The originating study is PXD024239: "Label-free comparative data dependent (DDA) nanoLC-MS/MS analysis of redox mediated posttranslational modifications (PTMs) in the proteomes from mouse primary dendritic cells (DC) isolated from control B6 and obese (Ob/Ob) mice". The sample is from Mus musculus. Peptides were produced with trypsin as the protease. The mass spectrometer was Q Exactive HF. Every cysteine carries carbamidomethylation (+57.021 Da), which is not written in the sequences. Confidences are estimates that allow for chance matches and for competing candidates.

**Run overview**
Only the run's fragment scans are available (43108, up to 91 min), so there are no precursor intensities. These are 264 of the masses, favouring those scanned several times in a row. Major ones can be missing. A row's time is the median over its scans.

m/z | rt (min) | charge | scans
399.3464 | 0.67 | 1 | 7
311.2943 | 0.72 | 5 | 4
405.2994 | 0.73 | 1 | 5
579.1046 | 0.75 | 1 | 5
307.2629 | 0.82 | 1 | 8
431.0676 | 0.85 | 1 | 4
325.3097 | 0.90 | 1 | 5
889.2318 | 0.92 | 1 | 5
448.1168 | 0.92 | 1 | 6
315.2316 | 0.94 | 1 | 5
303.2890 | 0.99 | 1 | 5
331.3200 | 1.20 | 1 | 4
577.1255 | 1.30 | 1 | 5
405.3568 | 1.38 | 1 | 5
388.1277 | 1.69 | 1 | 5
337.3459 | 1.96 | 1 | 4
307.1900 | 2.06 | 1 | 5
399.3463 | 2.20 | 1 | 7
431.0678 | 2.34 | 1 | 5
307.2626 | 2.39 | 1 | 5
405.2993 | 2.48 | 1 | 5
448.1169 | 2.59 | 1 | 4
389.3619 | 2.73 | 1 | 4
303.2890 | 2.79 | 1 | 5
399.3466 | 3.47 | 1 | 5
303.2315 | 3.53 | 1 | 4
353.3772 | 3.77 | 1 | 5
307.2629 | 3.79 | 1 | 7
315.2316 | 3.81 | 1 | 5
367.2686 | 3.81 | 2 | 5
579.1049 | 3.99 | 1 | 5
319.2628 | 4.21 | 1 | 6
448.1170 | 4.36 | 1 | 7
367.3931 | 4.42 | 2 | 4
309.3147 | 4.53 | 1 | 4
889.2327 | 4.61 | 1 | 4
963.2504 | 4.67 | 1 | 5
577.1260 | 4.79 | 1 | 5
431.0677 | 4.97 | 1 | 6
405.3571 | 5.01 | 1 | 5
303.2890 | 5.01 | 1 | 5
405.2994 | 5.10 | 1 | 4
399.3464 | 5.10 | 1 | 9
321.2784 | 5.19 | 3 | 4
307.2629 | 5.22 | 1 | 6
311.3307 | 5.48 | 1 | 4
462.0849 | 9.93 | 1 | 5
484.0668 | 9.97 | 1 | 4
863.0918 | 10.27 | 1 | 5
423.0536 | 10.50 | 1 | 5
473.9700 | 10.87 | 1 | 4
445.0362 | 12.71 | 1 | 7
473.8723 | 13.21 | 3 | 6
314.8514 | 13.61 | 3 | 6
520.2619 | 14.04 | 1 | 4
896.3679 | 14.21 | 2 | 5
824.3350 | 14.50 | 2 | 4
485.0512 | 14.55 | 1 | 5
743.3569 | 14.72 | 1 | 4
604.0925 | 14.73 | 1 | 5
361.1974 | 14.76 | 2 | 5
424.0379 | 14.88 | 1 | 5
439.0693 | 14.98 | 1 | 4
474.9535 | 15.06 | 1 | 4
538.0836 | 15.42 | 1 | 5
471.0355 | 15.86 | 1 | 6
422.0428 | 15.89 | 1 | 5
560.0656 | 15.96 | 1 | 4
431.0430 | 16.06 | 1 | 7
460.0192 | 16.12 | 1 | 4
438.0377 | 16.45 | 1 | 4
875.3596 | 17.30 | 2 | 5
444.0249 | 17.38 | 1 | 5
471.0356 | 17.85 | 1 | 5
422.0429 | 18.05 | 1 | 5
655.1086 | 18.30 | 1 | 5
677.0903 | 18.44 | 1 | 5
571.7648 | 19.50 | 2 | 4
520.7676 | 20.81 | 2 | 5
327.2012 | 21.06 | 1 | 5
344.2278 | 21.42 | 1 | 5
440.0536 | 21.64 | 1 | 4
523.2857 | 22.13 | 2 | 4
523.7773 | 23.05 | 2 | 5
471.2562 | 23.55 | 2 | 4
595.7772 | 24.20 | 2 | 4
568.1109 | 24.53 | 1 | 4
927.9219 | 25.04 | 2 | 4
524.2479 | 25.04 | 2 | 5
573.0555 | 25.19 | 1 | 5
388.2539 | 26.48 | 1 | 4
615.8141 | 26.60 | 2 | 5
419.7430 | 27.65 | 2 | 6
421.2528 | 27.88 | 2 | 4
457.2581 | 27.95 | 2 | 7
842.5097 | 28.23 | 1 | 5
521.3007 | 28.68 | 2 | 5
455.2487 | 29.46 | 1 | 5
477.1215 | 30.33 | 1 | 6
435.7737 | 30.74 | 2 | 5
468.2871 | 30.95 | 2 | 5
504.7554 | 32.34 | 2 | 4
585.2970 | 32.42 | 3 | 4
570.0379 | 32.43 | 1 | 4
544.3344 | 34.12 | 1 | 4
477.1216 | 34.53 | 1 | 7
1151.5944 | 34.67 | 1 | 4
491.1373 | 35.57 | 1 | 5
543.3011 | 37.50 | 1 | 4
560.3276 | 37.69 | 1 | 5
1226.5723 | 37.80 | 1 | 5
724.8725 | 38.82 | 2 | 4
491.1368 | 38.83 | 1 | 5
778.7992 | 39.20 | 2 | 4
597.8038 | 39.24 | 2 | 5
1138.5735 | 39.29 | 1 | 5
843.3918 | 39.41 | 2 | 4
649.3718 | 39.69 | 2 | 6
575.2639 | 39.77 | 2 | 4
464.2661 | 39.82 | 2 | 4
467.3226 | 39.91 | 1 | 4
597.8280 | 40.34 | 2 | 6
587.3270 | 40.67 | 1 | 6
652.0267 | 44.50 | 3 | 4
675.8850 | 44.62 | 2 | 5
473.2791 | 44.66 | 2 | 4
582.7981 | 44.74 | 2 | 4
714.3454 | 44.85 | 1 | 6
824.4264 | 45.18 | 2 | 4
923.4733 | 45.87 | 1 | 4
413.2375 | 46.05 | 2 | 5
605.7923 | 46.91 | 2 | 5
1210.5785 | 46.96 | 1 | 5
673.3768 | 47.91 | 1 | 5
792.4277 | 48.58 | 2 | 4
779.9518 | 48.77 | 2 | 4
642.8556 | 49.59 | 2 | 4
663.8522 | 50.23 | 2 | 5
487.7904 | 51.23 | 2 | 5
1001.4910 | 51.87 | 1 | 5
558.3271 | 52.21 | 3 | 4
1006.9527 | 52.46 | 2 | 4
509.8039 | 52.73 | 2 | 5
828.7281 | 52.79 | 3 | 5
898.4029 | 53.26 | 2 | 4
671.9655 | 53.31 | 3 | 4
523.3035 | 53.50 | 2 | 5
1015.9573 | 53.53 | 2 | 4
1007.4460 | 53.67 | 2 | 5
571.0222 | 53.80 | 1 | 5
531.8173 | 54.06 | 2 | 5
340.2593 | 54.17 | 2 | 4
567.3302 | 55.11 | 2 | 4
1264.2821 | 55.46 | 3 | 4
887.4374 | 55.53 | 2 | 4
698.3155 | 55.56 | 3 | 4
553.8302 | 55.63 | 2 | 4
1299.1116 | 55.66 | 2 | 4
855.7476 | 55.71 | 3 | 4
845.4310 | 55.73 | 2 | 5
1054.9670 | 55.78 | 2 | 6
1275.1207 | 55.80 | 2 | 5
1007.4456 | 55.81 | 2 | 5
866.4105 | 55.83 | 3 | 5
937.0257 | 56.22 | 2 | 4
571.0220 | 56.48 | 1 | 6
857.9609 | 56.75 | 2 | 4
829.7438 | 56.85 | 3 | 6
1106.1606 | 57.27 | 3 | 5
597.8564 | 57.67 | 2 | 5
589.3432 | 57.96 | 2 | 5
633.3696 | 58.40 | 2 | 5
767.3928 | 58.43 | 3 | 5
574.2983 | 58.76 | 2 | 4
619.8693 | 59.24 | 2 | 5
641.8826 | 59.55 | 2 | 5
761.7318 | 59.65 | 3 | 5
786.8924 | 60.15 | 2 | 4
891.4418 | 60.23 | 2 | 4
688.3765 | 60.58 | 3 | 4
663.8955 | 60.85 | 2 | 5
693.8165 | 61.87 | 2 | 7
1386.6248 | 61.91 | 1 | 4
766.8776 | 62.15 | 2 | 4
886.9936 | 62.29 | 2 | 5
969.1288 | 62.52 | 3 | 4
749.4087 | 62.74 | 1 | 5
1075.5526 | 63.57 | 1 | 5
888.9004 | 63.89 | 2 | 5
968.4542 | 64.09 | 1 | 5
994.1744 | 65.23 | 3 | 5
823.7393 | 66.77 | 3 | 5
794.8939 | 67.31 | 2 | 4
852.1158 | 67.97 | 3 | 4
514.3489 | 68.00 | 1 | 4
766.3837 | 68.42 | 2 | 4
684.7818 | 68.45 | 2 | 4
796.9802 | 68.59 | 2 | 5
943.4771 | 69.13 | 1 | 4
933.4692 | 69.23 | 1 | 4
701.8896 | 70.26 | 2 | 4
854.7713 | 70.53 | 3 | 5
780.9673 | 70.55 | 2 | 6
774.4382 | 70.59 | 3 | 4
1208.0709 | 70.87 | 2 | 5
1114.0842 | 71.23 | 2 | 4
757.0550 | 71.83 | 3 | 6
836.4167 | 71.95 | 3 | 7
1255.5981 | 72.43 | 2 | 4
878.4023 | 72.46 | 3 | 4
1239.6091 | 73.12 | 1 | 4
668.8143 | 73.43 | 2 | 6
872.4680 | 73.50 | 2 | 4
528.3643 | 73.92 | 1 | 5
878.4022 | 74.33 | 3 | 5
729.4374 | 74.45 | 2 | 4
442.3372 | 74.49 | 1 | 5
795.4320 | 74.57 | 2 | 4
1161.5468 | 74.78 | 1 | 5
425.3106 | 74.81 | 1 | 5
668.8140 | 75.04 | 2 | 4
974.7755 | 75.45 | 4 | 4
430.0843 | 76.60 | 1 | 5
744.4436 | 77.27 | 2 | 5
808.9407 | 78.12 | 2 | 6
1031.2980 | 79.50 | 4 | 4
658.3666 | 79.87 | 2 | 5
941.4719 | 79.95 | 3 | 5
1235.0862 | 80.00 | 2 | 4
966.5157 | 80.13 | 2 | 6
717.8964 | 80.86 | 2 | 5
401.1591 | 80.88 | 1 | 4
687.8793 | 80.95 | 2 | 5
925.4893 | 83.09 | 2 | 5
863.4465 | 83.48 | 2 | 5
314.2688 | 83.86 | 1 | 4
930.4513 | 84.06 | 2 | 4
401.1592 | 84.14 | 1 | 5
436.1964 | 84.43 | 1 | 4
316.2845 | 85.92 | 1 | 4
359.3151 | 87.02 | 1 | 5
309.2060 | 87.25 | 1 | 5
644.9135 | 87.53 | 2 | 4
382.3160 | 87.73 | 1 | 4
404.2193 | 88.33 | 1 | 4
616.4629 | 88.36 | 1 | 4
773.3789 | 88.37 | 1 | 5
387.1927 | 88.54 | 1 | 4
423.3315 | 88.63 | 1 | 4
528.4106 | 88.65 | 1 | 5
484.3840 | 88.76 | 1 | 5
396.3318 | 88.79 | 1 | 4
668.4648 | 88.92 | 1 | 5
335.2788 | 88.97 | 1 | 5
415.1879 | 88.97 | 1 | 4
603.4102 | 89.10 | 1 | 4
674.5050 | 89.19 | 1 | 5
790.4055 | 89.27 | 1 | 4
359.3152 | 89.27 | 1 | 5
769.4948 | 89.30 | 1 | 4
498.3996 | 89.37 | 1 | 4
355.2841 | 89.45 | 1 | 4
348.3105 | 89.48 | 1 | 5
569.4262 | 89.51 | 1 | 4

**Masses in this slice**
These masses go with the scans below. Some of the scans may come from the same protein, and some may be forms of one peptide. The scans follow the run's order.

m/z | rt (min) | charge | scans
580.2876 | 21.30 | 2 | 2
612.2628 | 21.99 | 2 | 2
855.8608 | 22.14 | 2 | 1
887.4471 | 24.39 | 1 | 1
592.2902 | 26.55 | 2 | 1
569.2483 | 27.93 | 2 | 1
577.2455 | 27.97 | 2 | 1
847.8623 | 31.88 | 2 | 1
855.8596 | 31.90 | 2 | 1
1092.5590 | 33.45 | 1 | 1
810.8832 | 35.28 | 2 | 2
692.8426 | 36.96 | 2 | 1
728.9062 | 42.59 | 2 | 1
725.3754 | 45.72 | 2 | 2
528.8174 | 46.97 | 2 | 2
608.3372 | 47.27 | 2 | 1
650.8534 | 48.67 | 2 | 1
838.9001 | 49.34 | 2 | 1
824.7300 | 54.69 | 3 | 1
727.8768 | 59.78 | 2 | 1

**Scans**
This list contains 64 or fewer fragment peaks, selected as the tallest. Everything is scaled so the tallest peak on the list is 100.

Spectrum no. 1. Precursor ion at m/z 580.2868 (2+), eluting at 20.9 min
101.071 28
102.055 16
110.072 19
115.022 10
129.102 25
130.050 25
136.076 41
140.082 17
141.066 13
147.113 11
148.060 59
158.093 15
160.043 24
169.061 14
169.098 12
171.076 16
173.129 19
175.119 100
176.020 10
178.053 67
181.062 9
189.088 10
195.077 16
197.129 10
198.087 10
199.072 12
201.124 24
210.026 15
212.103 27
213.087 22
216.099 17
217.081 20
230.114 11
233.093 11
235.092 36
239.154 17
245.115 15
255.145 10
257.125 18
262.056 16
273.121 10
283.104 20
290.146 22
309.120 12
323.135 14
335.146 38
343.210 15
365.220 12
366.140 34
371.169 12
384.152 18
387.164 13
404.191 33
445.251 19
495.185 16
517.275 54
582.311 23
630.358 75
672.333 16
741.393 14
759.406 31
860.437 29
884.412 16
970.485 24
Peptide call: QGNTELINDR
Certainty: 99%
Also possible: none found
From: Myosin-9 (Myh9, Q8VDD5)
Marked peaks:
| m/z | ion |
|---|---|
| 175.119 | y1 |
| 630.358 | y5 |
| 517.275 | y4 |
| 404.191 | y3 |
| 759.406 | y6 |
| 101.071 | a1 |
| 290.146 | y2 |
| 283.104 | b3-NH3 |
| 384.152 | b4-NH3 |
| 102.055 | immonium E |
| 158.093 | a2 |
| 741.393 | y6-H2O |
| 169.061 | b2-NH3 |
| 387.164 | y3-NH3 |
| 273.121 | y2-NH3 |

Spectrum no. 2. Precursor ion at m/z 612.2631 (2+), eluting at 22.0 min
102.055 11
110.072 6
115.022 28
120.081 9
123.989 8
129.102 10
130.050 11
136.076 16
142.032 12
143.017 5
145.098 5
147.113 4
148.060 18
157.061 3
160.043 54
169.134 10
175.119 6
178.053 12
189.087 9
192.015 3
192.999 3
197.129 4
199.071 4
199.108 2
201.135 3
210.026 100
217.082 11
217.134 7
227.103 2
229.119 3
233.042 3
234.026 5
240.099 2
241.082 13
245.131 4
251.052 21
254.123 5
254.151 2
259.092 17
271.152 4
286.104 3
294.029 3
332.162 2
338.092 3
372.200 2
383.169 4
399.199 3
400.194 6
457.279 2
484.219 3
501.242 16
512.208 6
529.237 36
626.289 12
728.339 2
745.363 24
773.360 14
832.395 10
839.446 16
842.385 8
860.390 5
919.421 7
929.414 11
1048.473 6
Peptide call: NREEPFSSEE
Certainty: 99%
Also possible: none found
From: DNA replication licensing factor MCM3 (Mcm3, P25206)
Marked peaks:
| m/z | ion |
|---|---|
| 529.237 | b4 |
| 745.363 | a6 |
| 148.060 | y1 |
| 259.092 | y2-H2O |
| 501.242 | a4 |
| 773.360 | b6 |
| 626.289 | b5 |
| 130.050 | y1-H2O |
| 102.055 | immonium E |
| 929.414 | b8-H2O |
| 832.395 | a7 |
| 120.081 | immonium F |
| 842.385 | b7-H2O |
| 400.194 | b3 |
| 512.208 | b4-NH3 |
| 860.390 | b7 |
| 254.123 | b2-NH3 |
| 271.152 | b2 |
| 383.169 | b3-NH3 |
| 332.162 | int. PFS |
| 372.200 | a3 |

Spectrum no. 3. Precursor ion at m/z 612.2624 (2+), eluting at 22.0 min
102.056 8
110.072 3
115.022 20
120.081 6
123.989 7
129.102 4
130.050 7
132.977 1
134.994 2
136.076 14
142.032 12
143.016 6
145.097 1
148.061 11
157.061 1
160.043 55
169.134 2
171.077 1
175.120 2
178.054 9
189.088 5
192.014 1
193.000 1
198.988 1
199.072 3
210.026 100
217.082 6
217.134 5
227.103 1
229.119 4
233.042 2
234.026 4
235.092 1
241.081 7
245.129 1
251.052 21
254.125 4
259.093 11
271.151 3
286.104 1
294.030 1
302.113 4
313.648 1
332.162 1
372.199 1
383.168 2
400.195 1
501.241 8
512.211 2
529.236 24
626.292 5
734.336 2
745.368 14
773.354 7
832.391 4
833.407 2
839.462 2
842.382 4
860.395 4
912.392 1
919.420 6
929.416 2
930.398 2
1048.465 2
The same precursor as scan 2 and at about the same time. Recurring here: scan 2's b2, b3, b4, b5, b6, b7 and y1.
Peptide call: NREEPFSSEE
Certainty: 99%
Also possible: none found
From: DNA replication licensing factor MCM3 (Mcm3, P25206)
Marked peaks:
| m/z | ion |
|---|---|
| 529.236 | b4 |
| 745.368 | a6 |
| 148.061 | y1 |
| 259.093 | y2-H2O |
| 102.056 | immonium E |
| 501.241 | a4 |
| 773.354 | b6 |
| 130.050 | y1-H2O |
| 120.081 | immonium F |
| 626.292 | b5 |
| 842.382 | b7-H2O |
| 832.391 | a7 |
| 254.125 | b2-NH3 |
| 860.395 | b7 |
| 271.151 | b2 |
| 929.416 | b8-H2O |
| 512.211 | b4-NH3 |
| 383.168 | b3-NH3 |
| 930.398 | b8-NH3 |
| 400.195 | b3 |
| 372.199 | a3 |
| 332.162 | int. PFS |
| 313.648 | b5^2 |

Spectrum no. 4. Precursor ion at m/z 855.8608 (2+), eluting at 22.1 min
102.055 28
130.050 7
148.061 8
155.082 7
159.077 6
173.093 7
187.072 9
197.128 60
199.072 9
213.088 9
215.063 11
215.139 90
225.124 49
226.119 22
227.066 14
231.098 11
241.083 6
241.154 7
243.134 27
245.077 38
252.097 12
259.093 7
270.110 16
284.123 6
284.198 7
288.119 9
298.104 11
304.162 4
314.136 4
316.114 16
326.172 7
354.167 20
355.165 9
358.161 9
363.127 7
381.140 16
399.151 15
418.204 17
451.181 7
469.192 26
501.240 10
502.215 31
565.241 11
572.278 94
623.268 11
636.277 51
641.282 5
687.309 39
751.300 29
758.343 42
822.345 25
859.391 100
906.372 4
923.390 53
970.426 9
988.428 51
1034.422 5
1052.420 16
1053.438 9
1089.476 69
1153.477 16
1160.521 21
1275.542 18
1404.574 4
Peptide call: ELEDATETADAM(ox)NRE
Certainty: 99%
Also possible: none found
From: Myosin-9 (Myh9, Q8VDD5)
Marked peaks:
| m/z | ion |
|---|---|
| 859.391 | y8-CH4SO |
| 572.278 | y5-CH4SO |
| 215.139 | a2 |
| 1089.476 | y10-CH4SO |
| 923.390 | y8 |
| 988.428 | y9-CH4SO |
| 636.277 | y5 |
| 225.124 | b2-H2O |
| 758.343 | y7-CH4SO |
| 687.309 | y6-CH4SO |
| 751.300 | y6 |
| 102.055 | a1 |
| 243.134 | b2 |
| 469.192 | b4-H2O |
| 822.345 | y7 |
| 1160.521 | y11-CH4SO |
| 354.167 | b3-H2O |
| 1275.542 | y12-CH4SO |
| 418.204 | y3 |
| 1052.420 | y9 |
| 316.114 | int. EDA |
| 270.110 | int. DAT-H2O |
| 1153.477 | y10 |
| 298.104 | int. EDA-H2O |
| 565.241 | y4 |
| 501.240 | y4-CH4SO |
| 288.119 | int. DAT |
| 358.161 | int. LED |
| 148.061 | y1 |
| 130.050 | y1-H2O |
| 1034.422 | y9-H2O |
| 641.282 | b6-H2O |
| 906.372 | y8-NH3 |
| 304.162 | y2 |

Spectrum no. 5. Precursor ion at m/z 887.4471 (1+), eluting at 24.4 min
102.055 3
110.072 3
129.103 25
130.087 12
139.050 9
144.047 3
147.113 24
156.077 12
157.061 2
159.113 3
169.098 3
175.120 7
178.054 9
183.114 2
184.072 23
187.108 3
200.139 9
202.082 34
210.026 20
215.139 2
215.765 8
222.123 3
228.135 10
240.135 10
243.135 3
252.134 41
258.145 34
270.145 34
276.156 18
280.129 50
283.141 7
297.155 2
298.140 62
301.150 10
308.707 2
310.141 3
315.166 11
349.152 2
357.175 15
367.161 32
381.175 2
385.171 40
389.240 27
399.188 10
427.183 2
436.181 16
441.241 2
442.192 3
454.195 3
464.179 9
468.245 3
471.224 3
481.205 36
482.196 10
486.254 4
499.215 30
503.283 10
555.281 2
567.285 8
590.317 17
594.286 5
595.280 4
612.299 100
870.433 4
Peptide call: (pyro)-QSVSNLEK
Certainty: 99%
Also possible: none found
From: Myosin-9 (Myh9, Q8VDD5)
Marked peaks:
| m/z | ion |
|---|---|
| 612.299 | b6 |
| 298.140 | b3 |
| 385.171 | b4 |
| 481.205 | b5-H2O |
| 258.145 | y2-H2O |
| 202.082 | int. SN |
| 270.145 | a3 |
| 367.161 | b4-H2O |
| 499.215 | b5 |
| 389.240 | y3 |
| 129.103 | y1-H2O |
| 147.113 | y1 |
| 184.072 | int. SN-H2O |
| 276.156 | y2 |
| 590.317 | y5 |
| 357.175 | a4 |
| 315.166 | int. SNL |
| 228.135 | int. NL |
| 301.150 | int. VSN |
| 503.283 | y4 |
| 200.139 | int. NL-CO |
| 283.141 | int. VSN-H2O |
| 594.286 | b6-H2O |
| 486.254 | y4-NH3 |
| 169.098 | int. SV-H2O |
| 187.108 | int. SV |
| 102.055 | immonium E |
| 243.135 | int. LE |
| 471.224 | a5 |
| 159.113 | int. SV-CO |
| 297.155 | int. SNL-H2O |
| 215.139 | int. LE-CO |

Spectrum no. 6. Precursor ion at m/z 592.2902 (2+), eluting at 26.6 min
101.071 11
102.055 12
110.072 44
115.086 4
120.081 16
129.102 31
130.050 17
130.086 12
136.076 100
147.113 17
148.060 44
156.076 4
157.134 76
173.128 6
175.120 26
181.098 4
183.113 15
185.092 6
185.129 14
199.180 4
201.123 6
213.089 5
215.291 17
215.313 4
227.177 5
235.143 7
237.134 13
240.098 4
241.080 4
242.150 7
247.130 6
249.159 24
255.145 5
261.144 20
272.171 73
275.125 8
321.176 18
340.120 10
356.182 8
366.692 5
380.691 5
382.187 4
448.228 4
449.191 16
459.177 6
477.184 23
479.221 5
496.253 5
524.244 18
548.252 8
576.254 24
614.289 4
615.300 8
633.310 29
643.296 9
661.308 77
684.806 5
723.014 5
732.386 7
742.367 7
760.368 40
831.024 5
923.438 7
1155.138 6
Peptide call: ALSDHHVYLE
Certainty: 99%
Also possible: none found
From: Fructose-bisphosphate aldolase A (Aldoa, P05064) (or a close relative)
Marked peaks:
| m/z | ion |
|---|---|
| 136.076 | immonium Y |
| 661.308 | b6 |
| 157.134 | a2 |
| 148.060 | y1 |
| 110.072 | immonium H |
| 760.368 | b7 |
| 633.310 | a6 |
| 477.184 | int. SDHH |
| 261.144 | y2 |
| 524.244 | b5 |
| 130.050 | y1-H2O |
| 183.113 | int. LS-H2O |
| 185.129 | b2 |
| 237.134 | int. HV |
| 102.055 | immonium E |
| 643.296 | b6-H2O |
| 275.125 | int. HH |
| 742.367 | b7-H2O |
| 923.438 | b8 |
| 173.128 | int. LS-CO |
| 201.123 | int. LS |
| 247.130 | int. HH-CO |
| 496.253 | a5 |
| 380.691 | b7^2 |

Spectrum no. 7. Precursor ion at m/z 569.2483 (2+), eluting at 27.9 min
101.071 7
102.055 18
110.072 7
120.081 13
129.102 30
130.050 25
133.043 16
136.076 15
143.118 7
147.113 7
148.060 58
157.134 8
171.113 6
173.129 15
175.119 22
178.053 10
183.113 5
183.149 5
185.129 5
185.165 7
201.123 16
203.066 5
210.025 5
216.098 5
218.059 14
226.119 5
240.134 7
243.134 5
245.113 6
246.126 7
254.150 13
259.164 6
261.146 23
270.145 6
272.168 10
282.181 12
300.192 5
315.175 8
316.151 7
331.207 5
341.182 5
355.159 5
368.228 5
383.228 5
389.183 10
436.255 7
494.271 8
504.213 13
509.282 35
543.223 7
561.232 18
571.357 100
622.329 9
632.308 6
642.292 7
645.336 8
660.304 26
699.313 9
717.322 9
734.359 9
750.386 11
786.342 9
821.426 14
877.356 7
Peptide call: KMEDGVGCLE
Certainty: 99%
Also possible: none found
From: Myosin-9 (Myh9, Q8VDD5)
Marked peaks:
| m/z | ion |
|---|---|
| 148.060 | y1 |
| 660.304 | b6 |
| 130.050 | y1-H2O |
| 261.146 | y2 |
| 561.232 | b5 |
| 102.055 | immonium E |
| 133.043 | immonium C(cam) |
| 504.213 | b4 |
| 389.183 | b3 |
| 699.313 | b7-H2O |
| 717.322 | b7 |
| 543.223 | b5-H2O |
| 877.356 | b8 |
| 642.292 | b6-H2O |
| 632.308 | a6 |
| 243.134 | y2-H2O |

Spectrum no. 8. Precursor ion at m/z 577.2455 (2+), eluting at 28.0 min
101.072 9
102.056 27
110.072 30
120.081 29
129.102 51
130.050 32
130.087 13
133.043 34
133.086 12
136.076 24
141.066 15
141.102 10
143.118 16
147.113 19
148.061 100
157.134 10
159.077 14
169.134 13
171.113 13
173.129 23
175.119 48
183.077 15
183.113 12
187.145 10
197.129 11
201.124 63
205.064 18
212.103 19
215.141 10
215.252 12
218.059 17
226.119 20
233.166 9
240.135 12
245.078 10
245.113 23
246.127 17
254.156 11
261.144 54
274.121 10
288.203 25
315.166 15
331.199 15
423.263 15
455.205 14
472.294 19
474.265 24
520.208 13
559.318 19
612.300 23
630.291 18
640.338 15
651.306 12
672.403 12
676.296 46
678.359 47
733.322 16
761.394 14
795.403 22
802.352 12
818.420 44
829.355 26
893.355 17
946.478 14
Against scan 7, the neutral mass is about 15.99 Da heavier. Shared peaks include that scan's y1 and y2. Shifted by that mass: scan 7's b4 to 520.208, b6 to 676.296, b7 to 733.322, b8 to 893.355.
Peptide call: KM(ox)EDGVGCLE
Certainty: 99%
Also possible: none found
From: Myosin-9 (Myh9, Q8VDD5)
Marked peaks:
| m/z | ion |
|---|---|
| 148.061 | y1 |
| 261.144 | y2 |
| 676.296 | b6 |
| 133.043 | immonium C(cam) |
| 130.050 | y1-H2O |
| 102.056 | immonium E |
| 829.355 | b8-CH4SO |
| 612.300 | b6-CH4SO |
| 893.355 | b8 |
| 733.322 | b7 |
| 520.208 | b4 |

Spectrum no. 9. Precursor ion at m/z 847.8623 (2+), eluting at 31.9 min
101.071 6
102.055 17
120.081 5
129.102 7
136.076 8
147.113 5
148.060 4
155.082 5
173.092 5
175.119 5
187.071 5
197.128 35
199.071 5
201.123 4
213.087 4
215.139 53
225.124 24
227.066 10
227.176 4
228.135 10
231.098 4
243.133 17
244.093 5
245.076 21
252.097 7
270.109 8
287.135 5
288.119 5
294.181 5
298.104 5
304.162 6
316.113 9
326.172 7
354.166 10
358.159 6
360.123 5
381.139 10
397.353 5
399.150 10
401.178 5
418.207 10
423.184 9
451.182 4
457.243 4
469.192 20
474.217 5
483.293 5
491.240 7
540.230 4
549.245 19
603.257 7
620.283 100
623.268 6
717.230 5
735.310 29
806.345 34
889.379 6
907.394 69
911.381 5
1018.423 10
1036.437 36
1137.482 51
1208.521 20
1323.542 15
Against scan 4, this peptide measures about 16.00 Da lighter. The peaks in common include scan 4's b2, y1, y2 and y3. Moved by the same mass: that scan's y4 to 549.245, y5 to 620.283, y6 to 735.310, y7 to 806.345, y8 to 907.394.
Peptide call: ELEDATETADAMNRE
Certainty: 99%
Also possible: none found
From: Myosin-9 (Myh9, Q8VDD5)
Marked peaks:
| m/z | ion |
|---|---|
| 620.283 | y5 |
| 907.394 | y8 |
| 215.139 | a2 |
| 1137.482 | y10 |
| 1036.437 | y9 |
| 806.345 | y7 |
| 735.310 | y6 |
| 225.124 | b2-H2O |
| 245.076 | int. ED |
| 1208.521 | y11 |
| 469.192 | b4-H2O |
| 549.245 | y4 |
| 102.055 | a1 |
| 243.133 | b2 |
| 1323.542 | y12 |
| 227.066 | int. ED-H2O |
| 354.166 | b3-H2O |
| 418.207 | y3 |
| 1018.423 | y9-H2O |
| 316.113 | int. EDA |
| 270.109 | int. DAT-H2O |
| 603.257 | y5-NH3 |
| 358.159 | int. LED |
| 889.379 | b8 |
| 304.162 | y2 |
| 401.178 | y3-NH3 |
| 298.104 | int. EDA-H2O |
| 187.071 | int. DA |
| 288.119 | int. DAT |
| 173.092 | int. AT |
| 155.082 | int. AT-H2O |
| 287.135 | y2-NH3 |
| 148.060 | y1 |
| 213.087 | int. TE-H2O |
| 540.230 | b5-H2O |
| 231.098 | int. TE |

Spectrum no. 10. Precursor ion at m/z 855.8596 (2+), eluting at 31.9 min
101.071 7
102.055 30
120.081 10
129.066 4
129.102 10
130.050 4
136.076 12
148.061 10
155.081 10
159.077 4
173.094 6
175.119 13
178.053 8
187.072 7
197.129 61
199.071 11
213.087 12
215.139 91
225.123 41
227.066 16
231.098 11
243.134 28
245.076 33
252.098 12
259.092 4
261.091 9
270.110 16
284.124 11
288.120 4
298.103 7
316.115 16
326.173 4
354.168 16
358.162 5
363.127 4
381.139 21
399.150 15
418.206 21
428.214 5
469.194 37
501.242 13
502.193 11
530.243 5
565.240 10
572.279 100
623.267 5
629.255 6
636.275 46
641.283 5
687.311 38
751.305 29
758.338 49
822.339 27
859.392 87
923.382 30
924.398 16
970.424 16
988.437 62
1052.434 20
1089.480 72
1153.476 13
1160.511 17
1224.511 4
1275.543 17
Same precursor as scan 4, but 10 min later. Shared peaks include scan 4's y3, y4, y5, y6, y7, y8, y9 and y10.
Peptide call: ELEDATETADAM(ox)NRE
Certainty: 99%
Also possible: none found
From: Myosin-9 (Myh9, Q8VDD5)
Marked peaks:
| m/z | ion |
|---|---|
| 572.279 | y5-CH4SO |
| 215.139 | a2 |
| 859.392 | y8-CH4SO |
| 1089.480 | y10-CH4SO |
| 988.437 | y9-CH4SO |
| 758.338 | y7-CH4SO |
| 636.275 | y5 |
| 225.123 | b2-H2O |
| 469.194 | b4-H2O |
| 923.382 | y8 |
| 102.055 | a1 |
| 751.305 | y6 |
| 243.134 | b2 |
| 822.339 | y7 |
| 418.206 | y3 |
| 1052.434 | y9 |
| 1160.511 | y11-CH4SO |
| 1275.543 | y12-CH4SO |
| 270.110 | int. DAT-H2O |
| 316.115 | int. EDA |
| 354.168 | b3-H2O |
| 501.242 | y4-CH4SO |
| 1153.476 | y10 |
| 148.061 | y1 |
| 565.240 | y4 |
| 298.103 | int. EDA-H2O |
| 358.162 | int. LED |
| 641.283 | b6-H2O |
| 1224.511 | y11 |
| 288.120 | int. DAT |
| 130.050 | y1-H2O |

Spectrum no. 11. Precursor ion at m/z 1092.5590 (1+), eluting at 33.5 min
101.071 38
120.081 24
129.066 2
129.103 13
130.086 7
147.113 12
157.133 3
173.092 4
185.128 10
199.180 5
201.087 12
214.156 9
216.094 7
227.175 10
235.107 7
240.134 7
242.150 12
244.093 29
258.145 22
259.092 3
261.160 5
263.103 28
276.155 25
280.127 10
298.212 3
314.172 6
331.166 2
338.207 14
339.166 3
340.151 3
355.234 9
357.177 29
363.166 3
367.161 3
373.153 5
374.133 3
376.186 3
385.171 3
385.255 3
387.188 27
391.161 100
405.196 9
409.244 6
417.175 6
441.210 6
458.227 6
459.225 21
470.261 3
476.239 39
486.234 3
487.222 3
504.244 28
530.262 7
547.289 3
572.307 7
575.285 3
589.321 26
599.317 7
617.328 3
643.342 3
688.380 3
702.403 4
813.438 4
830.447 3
Peptide call: FDQLLAEEK
Certainty: 99%
Also possible: none found
From: Myosin-9 (Myh9, Q8VDD5) (or a close relative)
Marked peaks:
| m/z | ion |
|---|---|
| 391.161 | b3 |
| 476.239 | y4 |
| 101.071 | immonium Q |
| 244.093 | int. DQ |
| 357.177 | int. DQL |
| 263.103 | b2 |
| 504.244 | b4 |
| 387.188 | y3-H2O |
| 589.321 | y5 |
| 276.155 | y2 |
| 120.081 | immonium F |
| 258.145 | y2-H2O |
| 129.103 | y1-H2O |
| 201.087 | int. AE |
| 242.150 | int. QL |
| 147.113 | y1 |
| 185.128 | int. LA |
| 227.175 | int. LL |
| 214.156 | int. QL-CO |
| 355.234 | int. QLL |
| 405.196 | y3 |
| 235.107 | a2 |
| 599.317 | b5-H2O |
| 314.172 | int. LAE |
| 458.227 | y4-H2O |
| 199.180 | int. LL-CO |
| 813.438 | y7-NH3 |
| 173.092 | int. AE-CO |
| 702.403 | y6 |
| 363.166 | a3 |
| 259.092 | int. EE |
| 470.261 | int. DQLL |
| 617.328 | b5 |
| 486.234 | b4-H2O |
| 298.212 | int. LLA |
| 487.222 | b4-NH3 |
| 157.133 | int. LA-CO |

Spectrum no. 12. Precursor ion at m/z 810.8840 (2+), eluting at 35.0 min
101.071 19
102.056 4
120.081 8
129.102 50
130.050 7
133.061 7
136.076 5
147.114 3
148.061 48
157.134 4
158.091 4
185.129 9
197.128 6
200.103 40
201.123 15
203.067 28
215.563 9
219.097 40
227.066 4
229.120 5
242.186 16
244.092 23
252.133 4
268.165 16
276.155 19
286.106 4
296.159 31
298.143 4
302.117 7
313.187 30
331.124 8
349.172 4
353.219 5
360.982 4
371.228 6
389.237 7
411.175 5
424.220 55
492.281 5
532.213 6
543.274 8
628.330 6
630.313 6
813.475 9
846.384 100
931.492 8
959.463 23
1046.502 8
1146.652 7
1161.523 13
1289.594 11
Peptide call: KLEGDSTDLSDQIAE
Certainty: 99%
Also possible: none found
From: Myosin-9 (Myh9, Q8VDD5)
Marked peaks:
| m/z | ion |
|---|---|
| 846.384 | b8 |
| 148.061 | y1 |
| 219.097 | y2 |
| 313.187 | int. QIA |
| 959.463 | b9 |
| 101.071 | immonium Q |
| 242.186 | b2 |
| 1161.523 | b11 |
| 1289.594 | b12 |
| 543.274 | b5 |
| 1046.502 | b10 |
| 331.124 | int. SDQ |
| 130.050 | y1-H2O |
| 371.228 | b3 |
| 630.313 | b6 |
| 353.219 | b3-H2O |
| 102.056 | immonium E |

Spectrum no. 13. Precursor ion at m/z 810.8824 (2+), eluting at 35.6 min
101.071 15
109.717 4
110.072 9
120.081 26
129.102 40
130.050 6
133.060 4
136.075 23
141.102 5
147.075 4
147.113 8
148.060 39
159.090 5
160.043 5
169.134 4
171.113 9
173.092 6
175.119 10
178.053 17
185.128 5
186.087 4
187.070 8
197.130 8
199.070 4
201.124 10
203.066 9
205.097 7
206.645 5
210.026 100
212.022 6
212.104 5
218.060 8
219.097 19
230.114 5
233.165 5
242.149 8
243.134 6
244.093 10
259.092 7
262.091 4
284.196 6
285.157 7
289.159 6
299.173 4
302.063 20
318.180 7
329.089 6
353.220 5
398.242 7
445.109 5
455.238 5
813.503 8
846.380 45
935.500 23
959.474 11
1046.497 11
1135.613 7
The same precursor as scan 12. Recurring here: that scan's b8, b9, b10, y1 and y2.
Peptide call: KLEGDSTDLSDQIAE
Certainty: 90%
Also possible: none found
From: Myosin-9 (Myh9, Q8VDD5)
Marked peaks:
| m/z | ion |
|---|---|
| 846.380 | b8 |
| 148.060 | y1 |
| 219.097 | y2 |
| 101.071 | immonium Q |
| 959.474 | b9 |
| 1046.497 | b10 |
| 130.050 | y1-H2O |
| 353.220 | b3-H2O |

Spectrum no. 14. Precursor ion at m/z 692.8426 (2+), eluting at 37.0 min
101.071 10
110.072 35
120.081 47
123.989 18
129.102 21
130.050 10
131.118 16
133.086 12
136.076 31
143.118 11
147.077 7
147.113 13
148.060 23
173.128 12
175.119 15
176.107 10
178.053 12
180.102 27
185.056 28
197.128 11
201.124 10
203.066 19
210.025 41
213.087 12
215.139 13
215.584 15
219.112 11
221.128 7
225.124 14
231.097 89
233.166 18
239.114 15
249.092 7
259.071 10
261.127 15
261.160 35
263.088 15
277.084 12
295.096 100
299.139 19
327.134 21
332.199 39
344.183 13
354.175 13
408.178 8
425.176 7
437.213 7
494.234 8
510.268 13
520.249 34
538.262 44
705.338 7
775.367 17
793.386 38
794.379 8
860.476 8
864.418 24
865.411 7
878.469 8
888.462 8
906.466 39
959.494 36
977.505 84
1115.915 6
Peptide call: IGEHTPSALAIM(ox)E
Certainty: 99%
Also possible: none found
From: Fructose-bisphosphate aldolase A (Aldoa, P05064)
Marked peaks:
| m/z | ion |
|---|---|
| 295.096 | y2 |
| 231.097 | y2-CH4SO |
| 977.505 | b10 |
| 538.262 | b5 |
| 906.466 | b9 |
| 793.386 | b8 |
| 959.494 | b10-H2O |
| 110.072 | immonium H |
| 520.249 | b5-H2O |
| 148.060 | y1 |
| 775.367 | b8-H2O |
| 344.183 | y3-CH4SO |
| 510.268 | a5 |
| 277.084 | y2-H2O |
| 143.118 | a2 |
| 130.050 | y1-H2O |
| 878.469 | a9 |
| 888.462 | b9-H2O |
| 408.178 | y3 |
| 437.213 | b4 |
| 425.176 | int. GEHT |

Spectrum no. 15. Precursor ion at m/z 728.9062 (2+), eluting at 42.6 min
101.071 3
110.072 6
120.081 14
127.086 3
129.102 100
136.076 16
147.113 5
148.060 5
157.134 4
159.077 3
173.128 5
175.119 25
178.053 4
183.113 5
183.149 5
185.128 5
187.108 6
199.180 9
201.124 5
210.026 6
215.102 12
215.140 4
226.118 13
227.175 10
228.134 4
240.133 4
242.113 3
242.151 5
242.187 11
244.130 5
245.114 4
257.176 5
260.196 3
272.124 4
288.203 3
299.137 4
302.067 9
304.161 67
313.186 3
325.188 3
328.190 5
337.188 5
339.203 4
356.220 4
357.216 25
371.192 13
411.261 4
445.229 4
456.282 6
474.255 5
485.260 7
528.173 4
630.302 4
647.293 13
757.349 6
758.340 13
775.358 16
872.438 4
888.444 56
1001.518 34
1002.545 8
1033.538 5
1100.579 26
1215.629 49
Peptide call: LKDVLLQVEDER
Certainty: 99%
Also possible: none found
From: Myosin-9 (Myh9, Q8VDD5)
Marked peaks:
| m/z | ion |
|---|---|
| 304.161 | y2 |
| 888.444 | y7 |
| 1215.629 | y10 |
| 1001.518 | y8 |
| 175.119 | y1 |
| 357.216 | b3 |
| 775.358 | y6 |
| 758.340 | y6-NH3 |
| 647.293 | y5 |
| 215.102 | int. DV |
| 242.187 | b2 |
| 227.175 | int. LL |
| 199.180 | int. LL-CO |
| 757.349 | y6-H2O |
| 456.282 | b4 |
| 187.108 | int. DV-CO |
| 242.151 | int. LQ |
| 244.130 | int. KD |
| 339.203 | b3-H2O |
| 228.134 | int. QV |
| 101.071 | immonium Q |

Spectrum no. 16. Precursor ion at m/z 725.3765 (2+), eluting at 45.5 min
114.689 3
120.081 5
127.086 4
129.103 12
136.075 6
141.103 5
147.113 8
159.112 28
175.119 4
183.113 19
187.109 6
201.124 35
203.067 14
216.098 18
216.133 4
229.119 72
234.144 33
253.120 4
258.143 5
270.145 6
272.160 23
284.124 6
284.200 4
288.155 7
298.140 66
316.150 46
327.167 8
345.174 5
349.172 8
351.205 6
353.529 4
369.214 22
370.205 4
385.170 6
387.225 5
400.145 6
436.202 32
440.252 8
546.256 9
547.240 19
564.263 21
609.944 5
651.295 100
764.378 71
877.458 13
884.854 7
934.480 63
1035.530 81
Peptide call: LDSVTGLLSQSDSK
Certainty: 99%
Also possible: none found
From: Myosin-9 (Myh9, Q8VDD5)
Marked peaks:
| m/z | ion |
|---|---|
| 651.295 | y6 |
| 1035.530 | y10 |
| 229.119 | b2 |
| 764.378 | y7 |
| 298.140 | b3-H2O |
| 934.480 | y9 |
| 316.150 | b3 |
| 201.124 | a2 |
| 234.144 | y2 |
| 436.202 | y4 |
| 159.112 | int. SV-CO |
| 272.160 | int. TGL |
| 564.263 | y5 |
| 547.240 | y5-NH3 |
| 216.098 | int. SQ |
| 203.067 | int. DS |
| 877.458 | y8 |
| 129.103 | y1-H2O |
| 546.256 | y5-H2O |
| 349.172 | y3 |
| 147.113 | y1 |
| 288.155 | a3 |
| 187.109 | int. SV |
| 258.143 | int. VTG |
| 345.174 | int. SVTG |
| 216.133 | y2-H2O |

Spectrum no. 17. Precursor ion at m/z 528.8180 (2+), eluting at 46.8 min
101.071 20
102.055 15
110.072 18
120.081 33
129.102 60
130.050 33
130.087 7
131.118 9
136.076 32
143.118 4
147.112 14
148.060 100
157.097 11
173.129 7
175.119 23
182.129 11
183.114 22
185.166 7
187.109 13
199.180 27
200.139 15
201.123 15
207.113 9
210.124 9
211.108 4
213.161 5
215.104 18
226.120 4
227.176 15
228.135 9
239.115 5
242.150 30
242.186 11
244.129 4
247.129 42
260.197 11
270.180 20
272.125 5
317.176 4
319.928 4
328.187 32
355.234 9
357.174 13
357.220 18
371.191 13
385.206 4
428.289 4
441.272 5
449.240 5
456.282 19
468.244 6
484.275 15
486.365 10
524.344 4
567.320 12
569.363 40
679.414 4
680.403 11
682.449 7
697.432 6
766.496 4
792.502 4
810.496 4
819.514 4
Peptide call: LKDVLLQVE
Certainty: 99%
Also possible: none found
From: Myosin-9 (Myh9, Q8VDD5)
Marked peaks:
| m/z | ion |
|---|---|
| 148.060 | y1 |
| 247.129 | y2 |
| 569.363 | b5 |
| 130.050 | y1-H2O |
| 328.187 | int. DVL |
| 101.071 | immonium Q |
| 456.282 | b4 |
| 102.055 | immonium E |
| 357.174 | y3-H2O |
| 242.186 | b2 |
| 355.234 | int. LLQ |
| 682.449 | b6 |
| 441.272 | int. DVLL |
| 792.502 | b7-H2O |
| 428.289 | a4 |

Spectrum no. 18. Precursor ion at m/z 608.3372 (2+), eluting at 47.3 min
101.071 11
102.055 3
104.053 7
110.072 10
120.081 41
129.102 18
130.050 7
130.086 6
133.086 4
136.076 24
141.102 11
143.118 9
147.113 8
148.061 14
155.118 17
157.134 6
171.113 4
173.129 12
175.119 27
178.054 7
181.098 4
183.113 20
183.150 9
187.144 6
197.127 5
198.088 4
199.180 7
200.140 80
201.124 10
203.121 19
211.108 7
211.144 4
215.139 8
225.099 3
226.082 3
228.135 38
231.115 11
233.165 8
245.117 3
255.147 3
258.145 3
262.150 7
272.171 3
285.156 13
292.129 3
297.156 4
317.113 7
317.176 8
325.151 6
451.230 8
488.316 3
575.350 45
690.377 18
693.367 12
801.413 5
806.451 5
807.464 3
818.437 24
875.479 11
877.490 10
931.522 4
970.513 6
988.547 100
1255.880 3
Peptide call: NIGLQDSLLSR
Certainty: 99%
Also possible: none found
From: DNA replication licensing factor MCM3 (Mcm3, P25206)
Marked peaks:
| m/z | ion |
|---|---|
| 988.547 | y9 |
| 200.140 | a2 |
| 575.350 | y5 |
| 228.135 | b2 |
| 175.119 | y1 |
| 818.437 | y7 |
| 183.113 | int. SL-H2O |
| 690.377 | y6 |
| 285.156 | b3 |
| 173.129 | int. SL-CO |
| 101.071 | immonium Q |
| 201.124 | int. SL |
| 143.118 | int. IG-CO |
| 211.108 | b2-NH3 |
| 262.150 | y2 |
| 801.413 | y7-NH3 |
| 931.522 | y8 |
| 171.113 | int. IG |
| 488.316 | y4 |

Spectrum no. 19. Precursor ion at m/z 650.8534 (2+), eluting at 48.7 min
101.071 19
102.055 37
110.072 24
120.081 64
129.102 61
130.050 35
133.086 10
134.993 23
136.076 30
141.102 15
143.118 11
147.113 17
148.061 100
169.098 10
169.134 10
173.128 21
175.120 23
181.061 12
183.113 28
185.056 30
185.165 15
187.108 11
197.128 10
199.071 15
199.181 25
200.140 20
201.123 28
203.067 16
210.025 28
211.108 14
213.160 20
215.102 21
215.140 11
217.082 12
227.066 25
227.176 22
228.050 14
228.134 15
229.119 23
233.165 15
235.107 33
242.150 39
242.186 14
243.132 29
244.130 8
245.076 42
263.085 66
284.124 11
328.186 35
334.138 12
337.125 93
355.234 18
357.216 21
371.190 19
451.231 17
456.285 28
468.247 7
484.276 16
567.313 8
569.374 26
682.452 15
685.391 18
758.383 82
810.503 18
Against scan 15, the neutral mass is about 156.11 Da lighter. Recurring here: that scan's b2, b3 and b4. Moved by the same mass: that scan's y2 to 148.061 (y1 here).
Peptide call: LKDVLLQVEDE
Certainty: 99%
Also possible: none found
From: Myosin-9 (Myh9, Q8VDD5)
Marked peaks:
| m/z | ion |
|---|---|
| 148.061 | y1 |
| 263.085 | y2 |
| 245.076 | y2-H2O |
| 102.055 | immonium E |
| 130.050 | y1-H2O |
| 328.186 | int. DVL |
| 456.285 | b4 |
| 569.374 | b5 |
| 357.216 | b3 |
| 101.071 | immonium Q |
| 355.234 | int. LLQ |
| 810.503 | b7 |
| 682.452 | b6 |
| 242.186 | b2 |

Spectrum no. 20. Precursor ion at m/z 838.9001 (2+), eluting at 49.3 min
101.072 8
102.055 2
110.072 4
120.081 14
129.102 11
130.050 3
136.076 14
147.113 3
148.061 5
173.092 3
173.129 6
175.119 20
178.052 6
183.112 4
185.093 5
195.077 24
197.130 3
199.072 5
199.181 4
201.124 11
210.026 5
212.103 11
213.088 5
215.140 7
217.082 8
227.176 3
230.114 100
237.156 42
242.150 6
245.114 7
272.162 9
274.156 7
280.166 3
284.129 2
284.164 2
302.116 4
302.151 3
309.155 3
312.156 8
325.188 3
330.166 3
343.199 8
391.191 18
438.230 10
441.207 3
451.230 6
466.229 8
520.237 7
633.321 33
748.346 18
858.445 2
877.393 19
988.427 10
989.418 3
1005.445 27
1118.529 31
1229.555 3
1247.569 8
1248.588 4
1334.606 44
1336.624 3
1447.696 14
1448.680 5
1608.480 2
Peptide call: TQISELQEDLESER
Certainty: 99%
Also possible: none found
From: Myosin-9 (Myh9, Q8VDD5)
Marked peaks:
| m/z | ion |
|---|---|
| 230.114 | b2 |
| 1334.606 | y11 |
| 633.321 | y5 |
| 1118.529 | y9 |
| 1005.445 | y8 |
| 175.119 | y1 |
| 877.393 | y7 |
| 748.346 | y6 |
| 391.191 | y3 |
| 1447.696 | y12 |
| 212.103 | b2-H2O |
| 201.124 | int. IS |
| 988.427 | y8-NH3 |
| 101.072 | immonium Q |
| 312.156 | int. ISE-H2O |
| 217.082 | int. SE |
| 1247.569 | y10 |
| 343.199 | b3 |
| 520.237 | y4 |
| 242.150 | int. QI |
| 173.129 | int. IS-CO |
| 213.088 | b2-NH3 |
| 199.072 | int. SE-H2O |
| 183.112 | int. IS-H2O |
| 1229.555 | y10-H2O |
| 330.166 | int. ISE |
| 325.188 | b3-H2O |
| 102.055 | immonium E |

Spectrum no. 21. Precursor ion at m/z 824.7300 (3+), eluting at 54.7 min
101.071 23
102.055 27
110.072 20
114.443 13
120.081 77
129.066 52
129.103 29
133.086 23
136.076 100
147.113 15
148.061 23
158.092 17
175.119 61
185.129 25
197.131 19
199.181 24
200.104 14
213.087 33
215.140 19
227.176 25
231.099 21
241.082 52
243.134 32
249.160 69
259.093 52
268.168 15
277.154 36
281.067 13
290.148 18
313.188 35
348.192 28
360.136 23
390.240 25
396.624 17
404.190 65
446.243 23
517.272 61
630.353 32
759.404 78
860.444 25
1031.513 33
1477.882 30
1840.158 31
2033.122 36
Relative to scan 1, the neutral mass is about 1312.61 Da heavier. Shared peaks include scan 1's y1, y2, y3, y4, y5 and y6.
Peptide call: IAQLEEELEEEQGNTELINDR
Certainty: 99%
Also possible: none found
From: Myosin-9 (Myh9, Q8VDD5)
Marked peaks:
| m/z | ion |
|---|---|
| 759.404 | y6 |
| 404.190 | y3 |
| 517.272 | y4 |
| 175.119 | y1 |
| 313.188 | b3 |
| 1031.513 | y9 |
| 630.353 | y5 |
| 102.055 | immonium E |
| 860.444 | y7 |
| 185.129 | b2 |
| 101.071 | immonium Q |
| 290.148 | y2 |
| 158.092 | y1-NH3 |

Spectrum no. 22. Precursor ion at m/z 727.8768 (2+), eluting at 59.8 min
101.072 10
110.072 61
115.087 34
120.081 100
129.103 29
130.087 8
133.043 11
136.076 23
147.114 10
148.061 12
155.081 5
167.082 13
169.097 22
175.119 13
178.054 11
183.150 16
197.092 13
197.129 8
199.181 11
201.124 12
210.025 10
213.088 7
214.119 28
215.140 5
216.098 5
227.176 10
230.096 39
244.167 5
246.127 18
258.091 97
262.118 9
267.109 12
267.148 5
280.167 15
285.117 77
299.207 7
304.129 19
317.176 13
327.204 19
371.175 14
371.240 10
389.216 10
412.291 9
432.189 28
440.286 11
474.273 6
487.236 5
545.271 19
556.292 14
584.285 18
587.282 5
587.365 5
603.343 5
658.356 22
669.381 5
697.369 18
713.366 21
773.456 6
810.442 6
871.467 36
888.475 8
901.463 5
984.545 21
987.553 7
Peptide call: VNPCIGGVILFHE
Certainty: 99%
Also possible: none found
From: Fructose-bisphosphate aldolase A (Aldoa, P05064)
Marked peaks:
| m/z | ion |
|---|---|
| 120.081 | immonium F |
| 285.117 | y2 |
| 110.072 | immonium H |
| 871.467 | y8 |
| 432.189 | y3 |
| 214.119 | b2 |
| 658.356 | y5 |
| 984.545 | y9 |
| 327.204 | int. IGGV |
| 545.271 | y4 |
| 584.285 | b5 |
| 371.175 | int. PCI |
| 556.292 | a5 |
| 197.092 | b2-NH3 |
| 148.061 | y1 |
| 267.109 | y2-H2O |
| 133.043 | immonium C(cam) |

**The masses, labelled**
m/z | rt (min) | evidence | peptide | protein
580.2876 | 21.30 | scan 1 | QGNTELINDR | Myh9
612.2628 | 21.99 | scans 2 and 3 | NREEPFSSEE | Mcm3
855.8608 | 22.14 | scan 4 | ELEDATETADAM(ox)NRE | Myh9
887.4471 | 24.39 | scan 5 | (pyro)-QSVSNLEK | Myh9
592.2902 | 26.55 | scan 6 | ALSDHHVYLE | Aldoa (or a close relative)
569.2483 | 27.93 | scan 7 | KMEDGVGCLE | Myh9
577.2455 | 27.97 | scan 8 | KM(ox)EDGVGCLE | Myh9
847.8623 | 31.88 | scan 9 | ELEDATETADAMNRE | Myh9
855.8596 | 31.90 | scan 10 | ELEDATETADAM(ox)NRE | Myh9
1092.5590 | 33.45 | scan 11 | FDQLLAEEK | Myh9 (or a close relative)
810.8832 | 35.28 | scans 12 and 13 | KLEGDSTDLSDQIAE | Myh9
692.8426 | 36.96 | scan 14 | IGEHTPSALAIM(ox)E | Aldoa
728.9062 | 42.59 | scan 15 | LKDVLLQVEDER | Myh9
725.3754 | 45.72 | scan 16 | LDSVTGLLSQSDSK | Myh9
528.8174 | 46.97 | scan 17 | LKDVLLQVE | Myh9
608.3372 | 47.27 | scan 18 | NIGLQDSLLSR | Mcm3
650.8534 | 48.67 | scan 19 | LKDVLLQVEDE | Myh9
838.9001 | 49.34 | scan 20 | TQISELQEDLESER | Myh9
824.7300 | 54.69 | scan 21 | IAQLEEELEEEQGNTELINDR | Myh9
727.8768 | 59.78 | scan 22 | VNPCIGGVILFHE | Aldoa

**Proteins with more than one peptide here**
- Scans 1, 4, 5, 7, 8, 9, 10, 11, 12, 13, 15, 16, 17, 19, 20 and 21: 12 peptides of Myosin-9 (Myh9, Q8VDD5). These scans cover residues 1052-1066, 1111-1124, 1282-1295, 1372-1381, 1434-1441, 1446-1454, 1731-1751, 1844-1855 and 1899-1913 of its 1960 residues. 1 of the peptides could also come from a close relative.
- Scans 2, 3 and 18: 2 peptides of DNA replication licensing factor MCM3 (Mcm3, P25206). These scans cover residues 468-478 and 779-788 of its 812 residues.
- Scans 6, 14 and 22: 3 peptides of Fructose-bisphosphate aldolase A (Aldoa, P05064). These scans cover residues 70-82, 154-166 and 216-225 of its 364 residues. 1 of the peptides could also come from a close relative.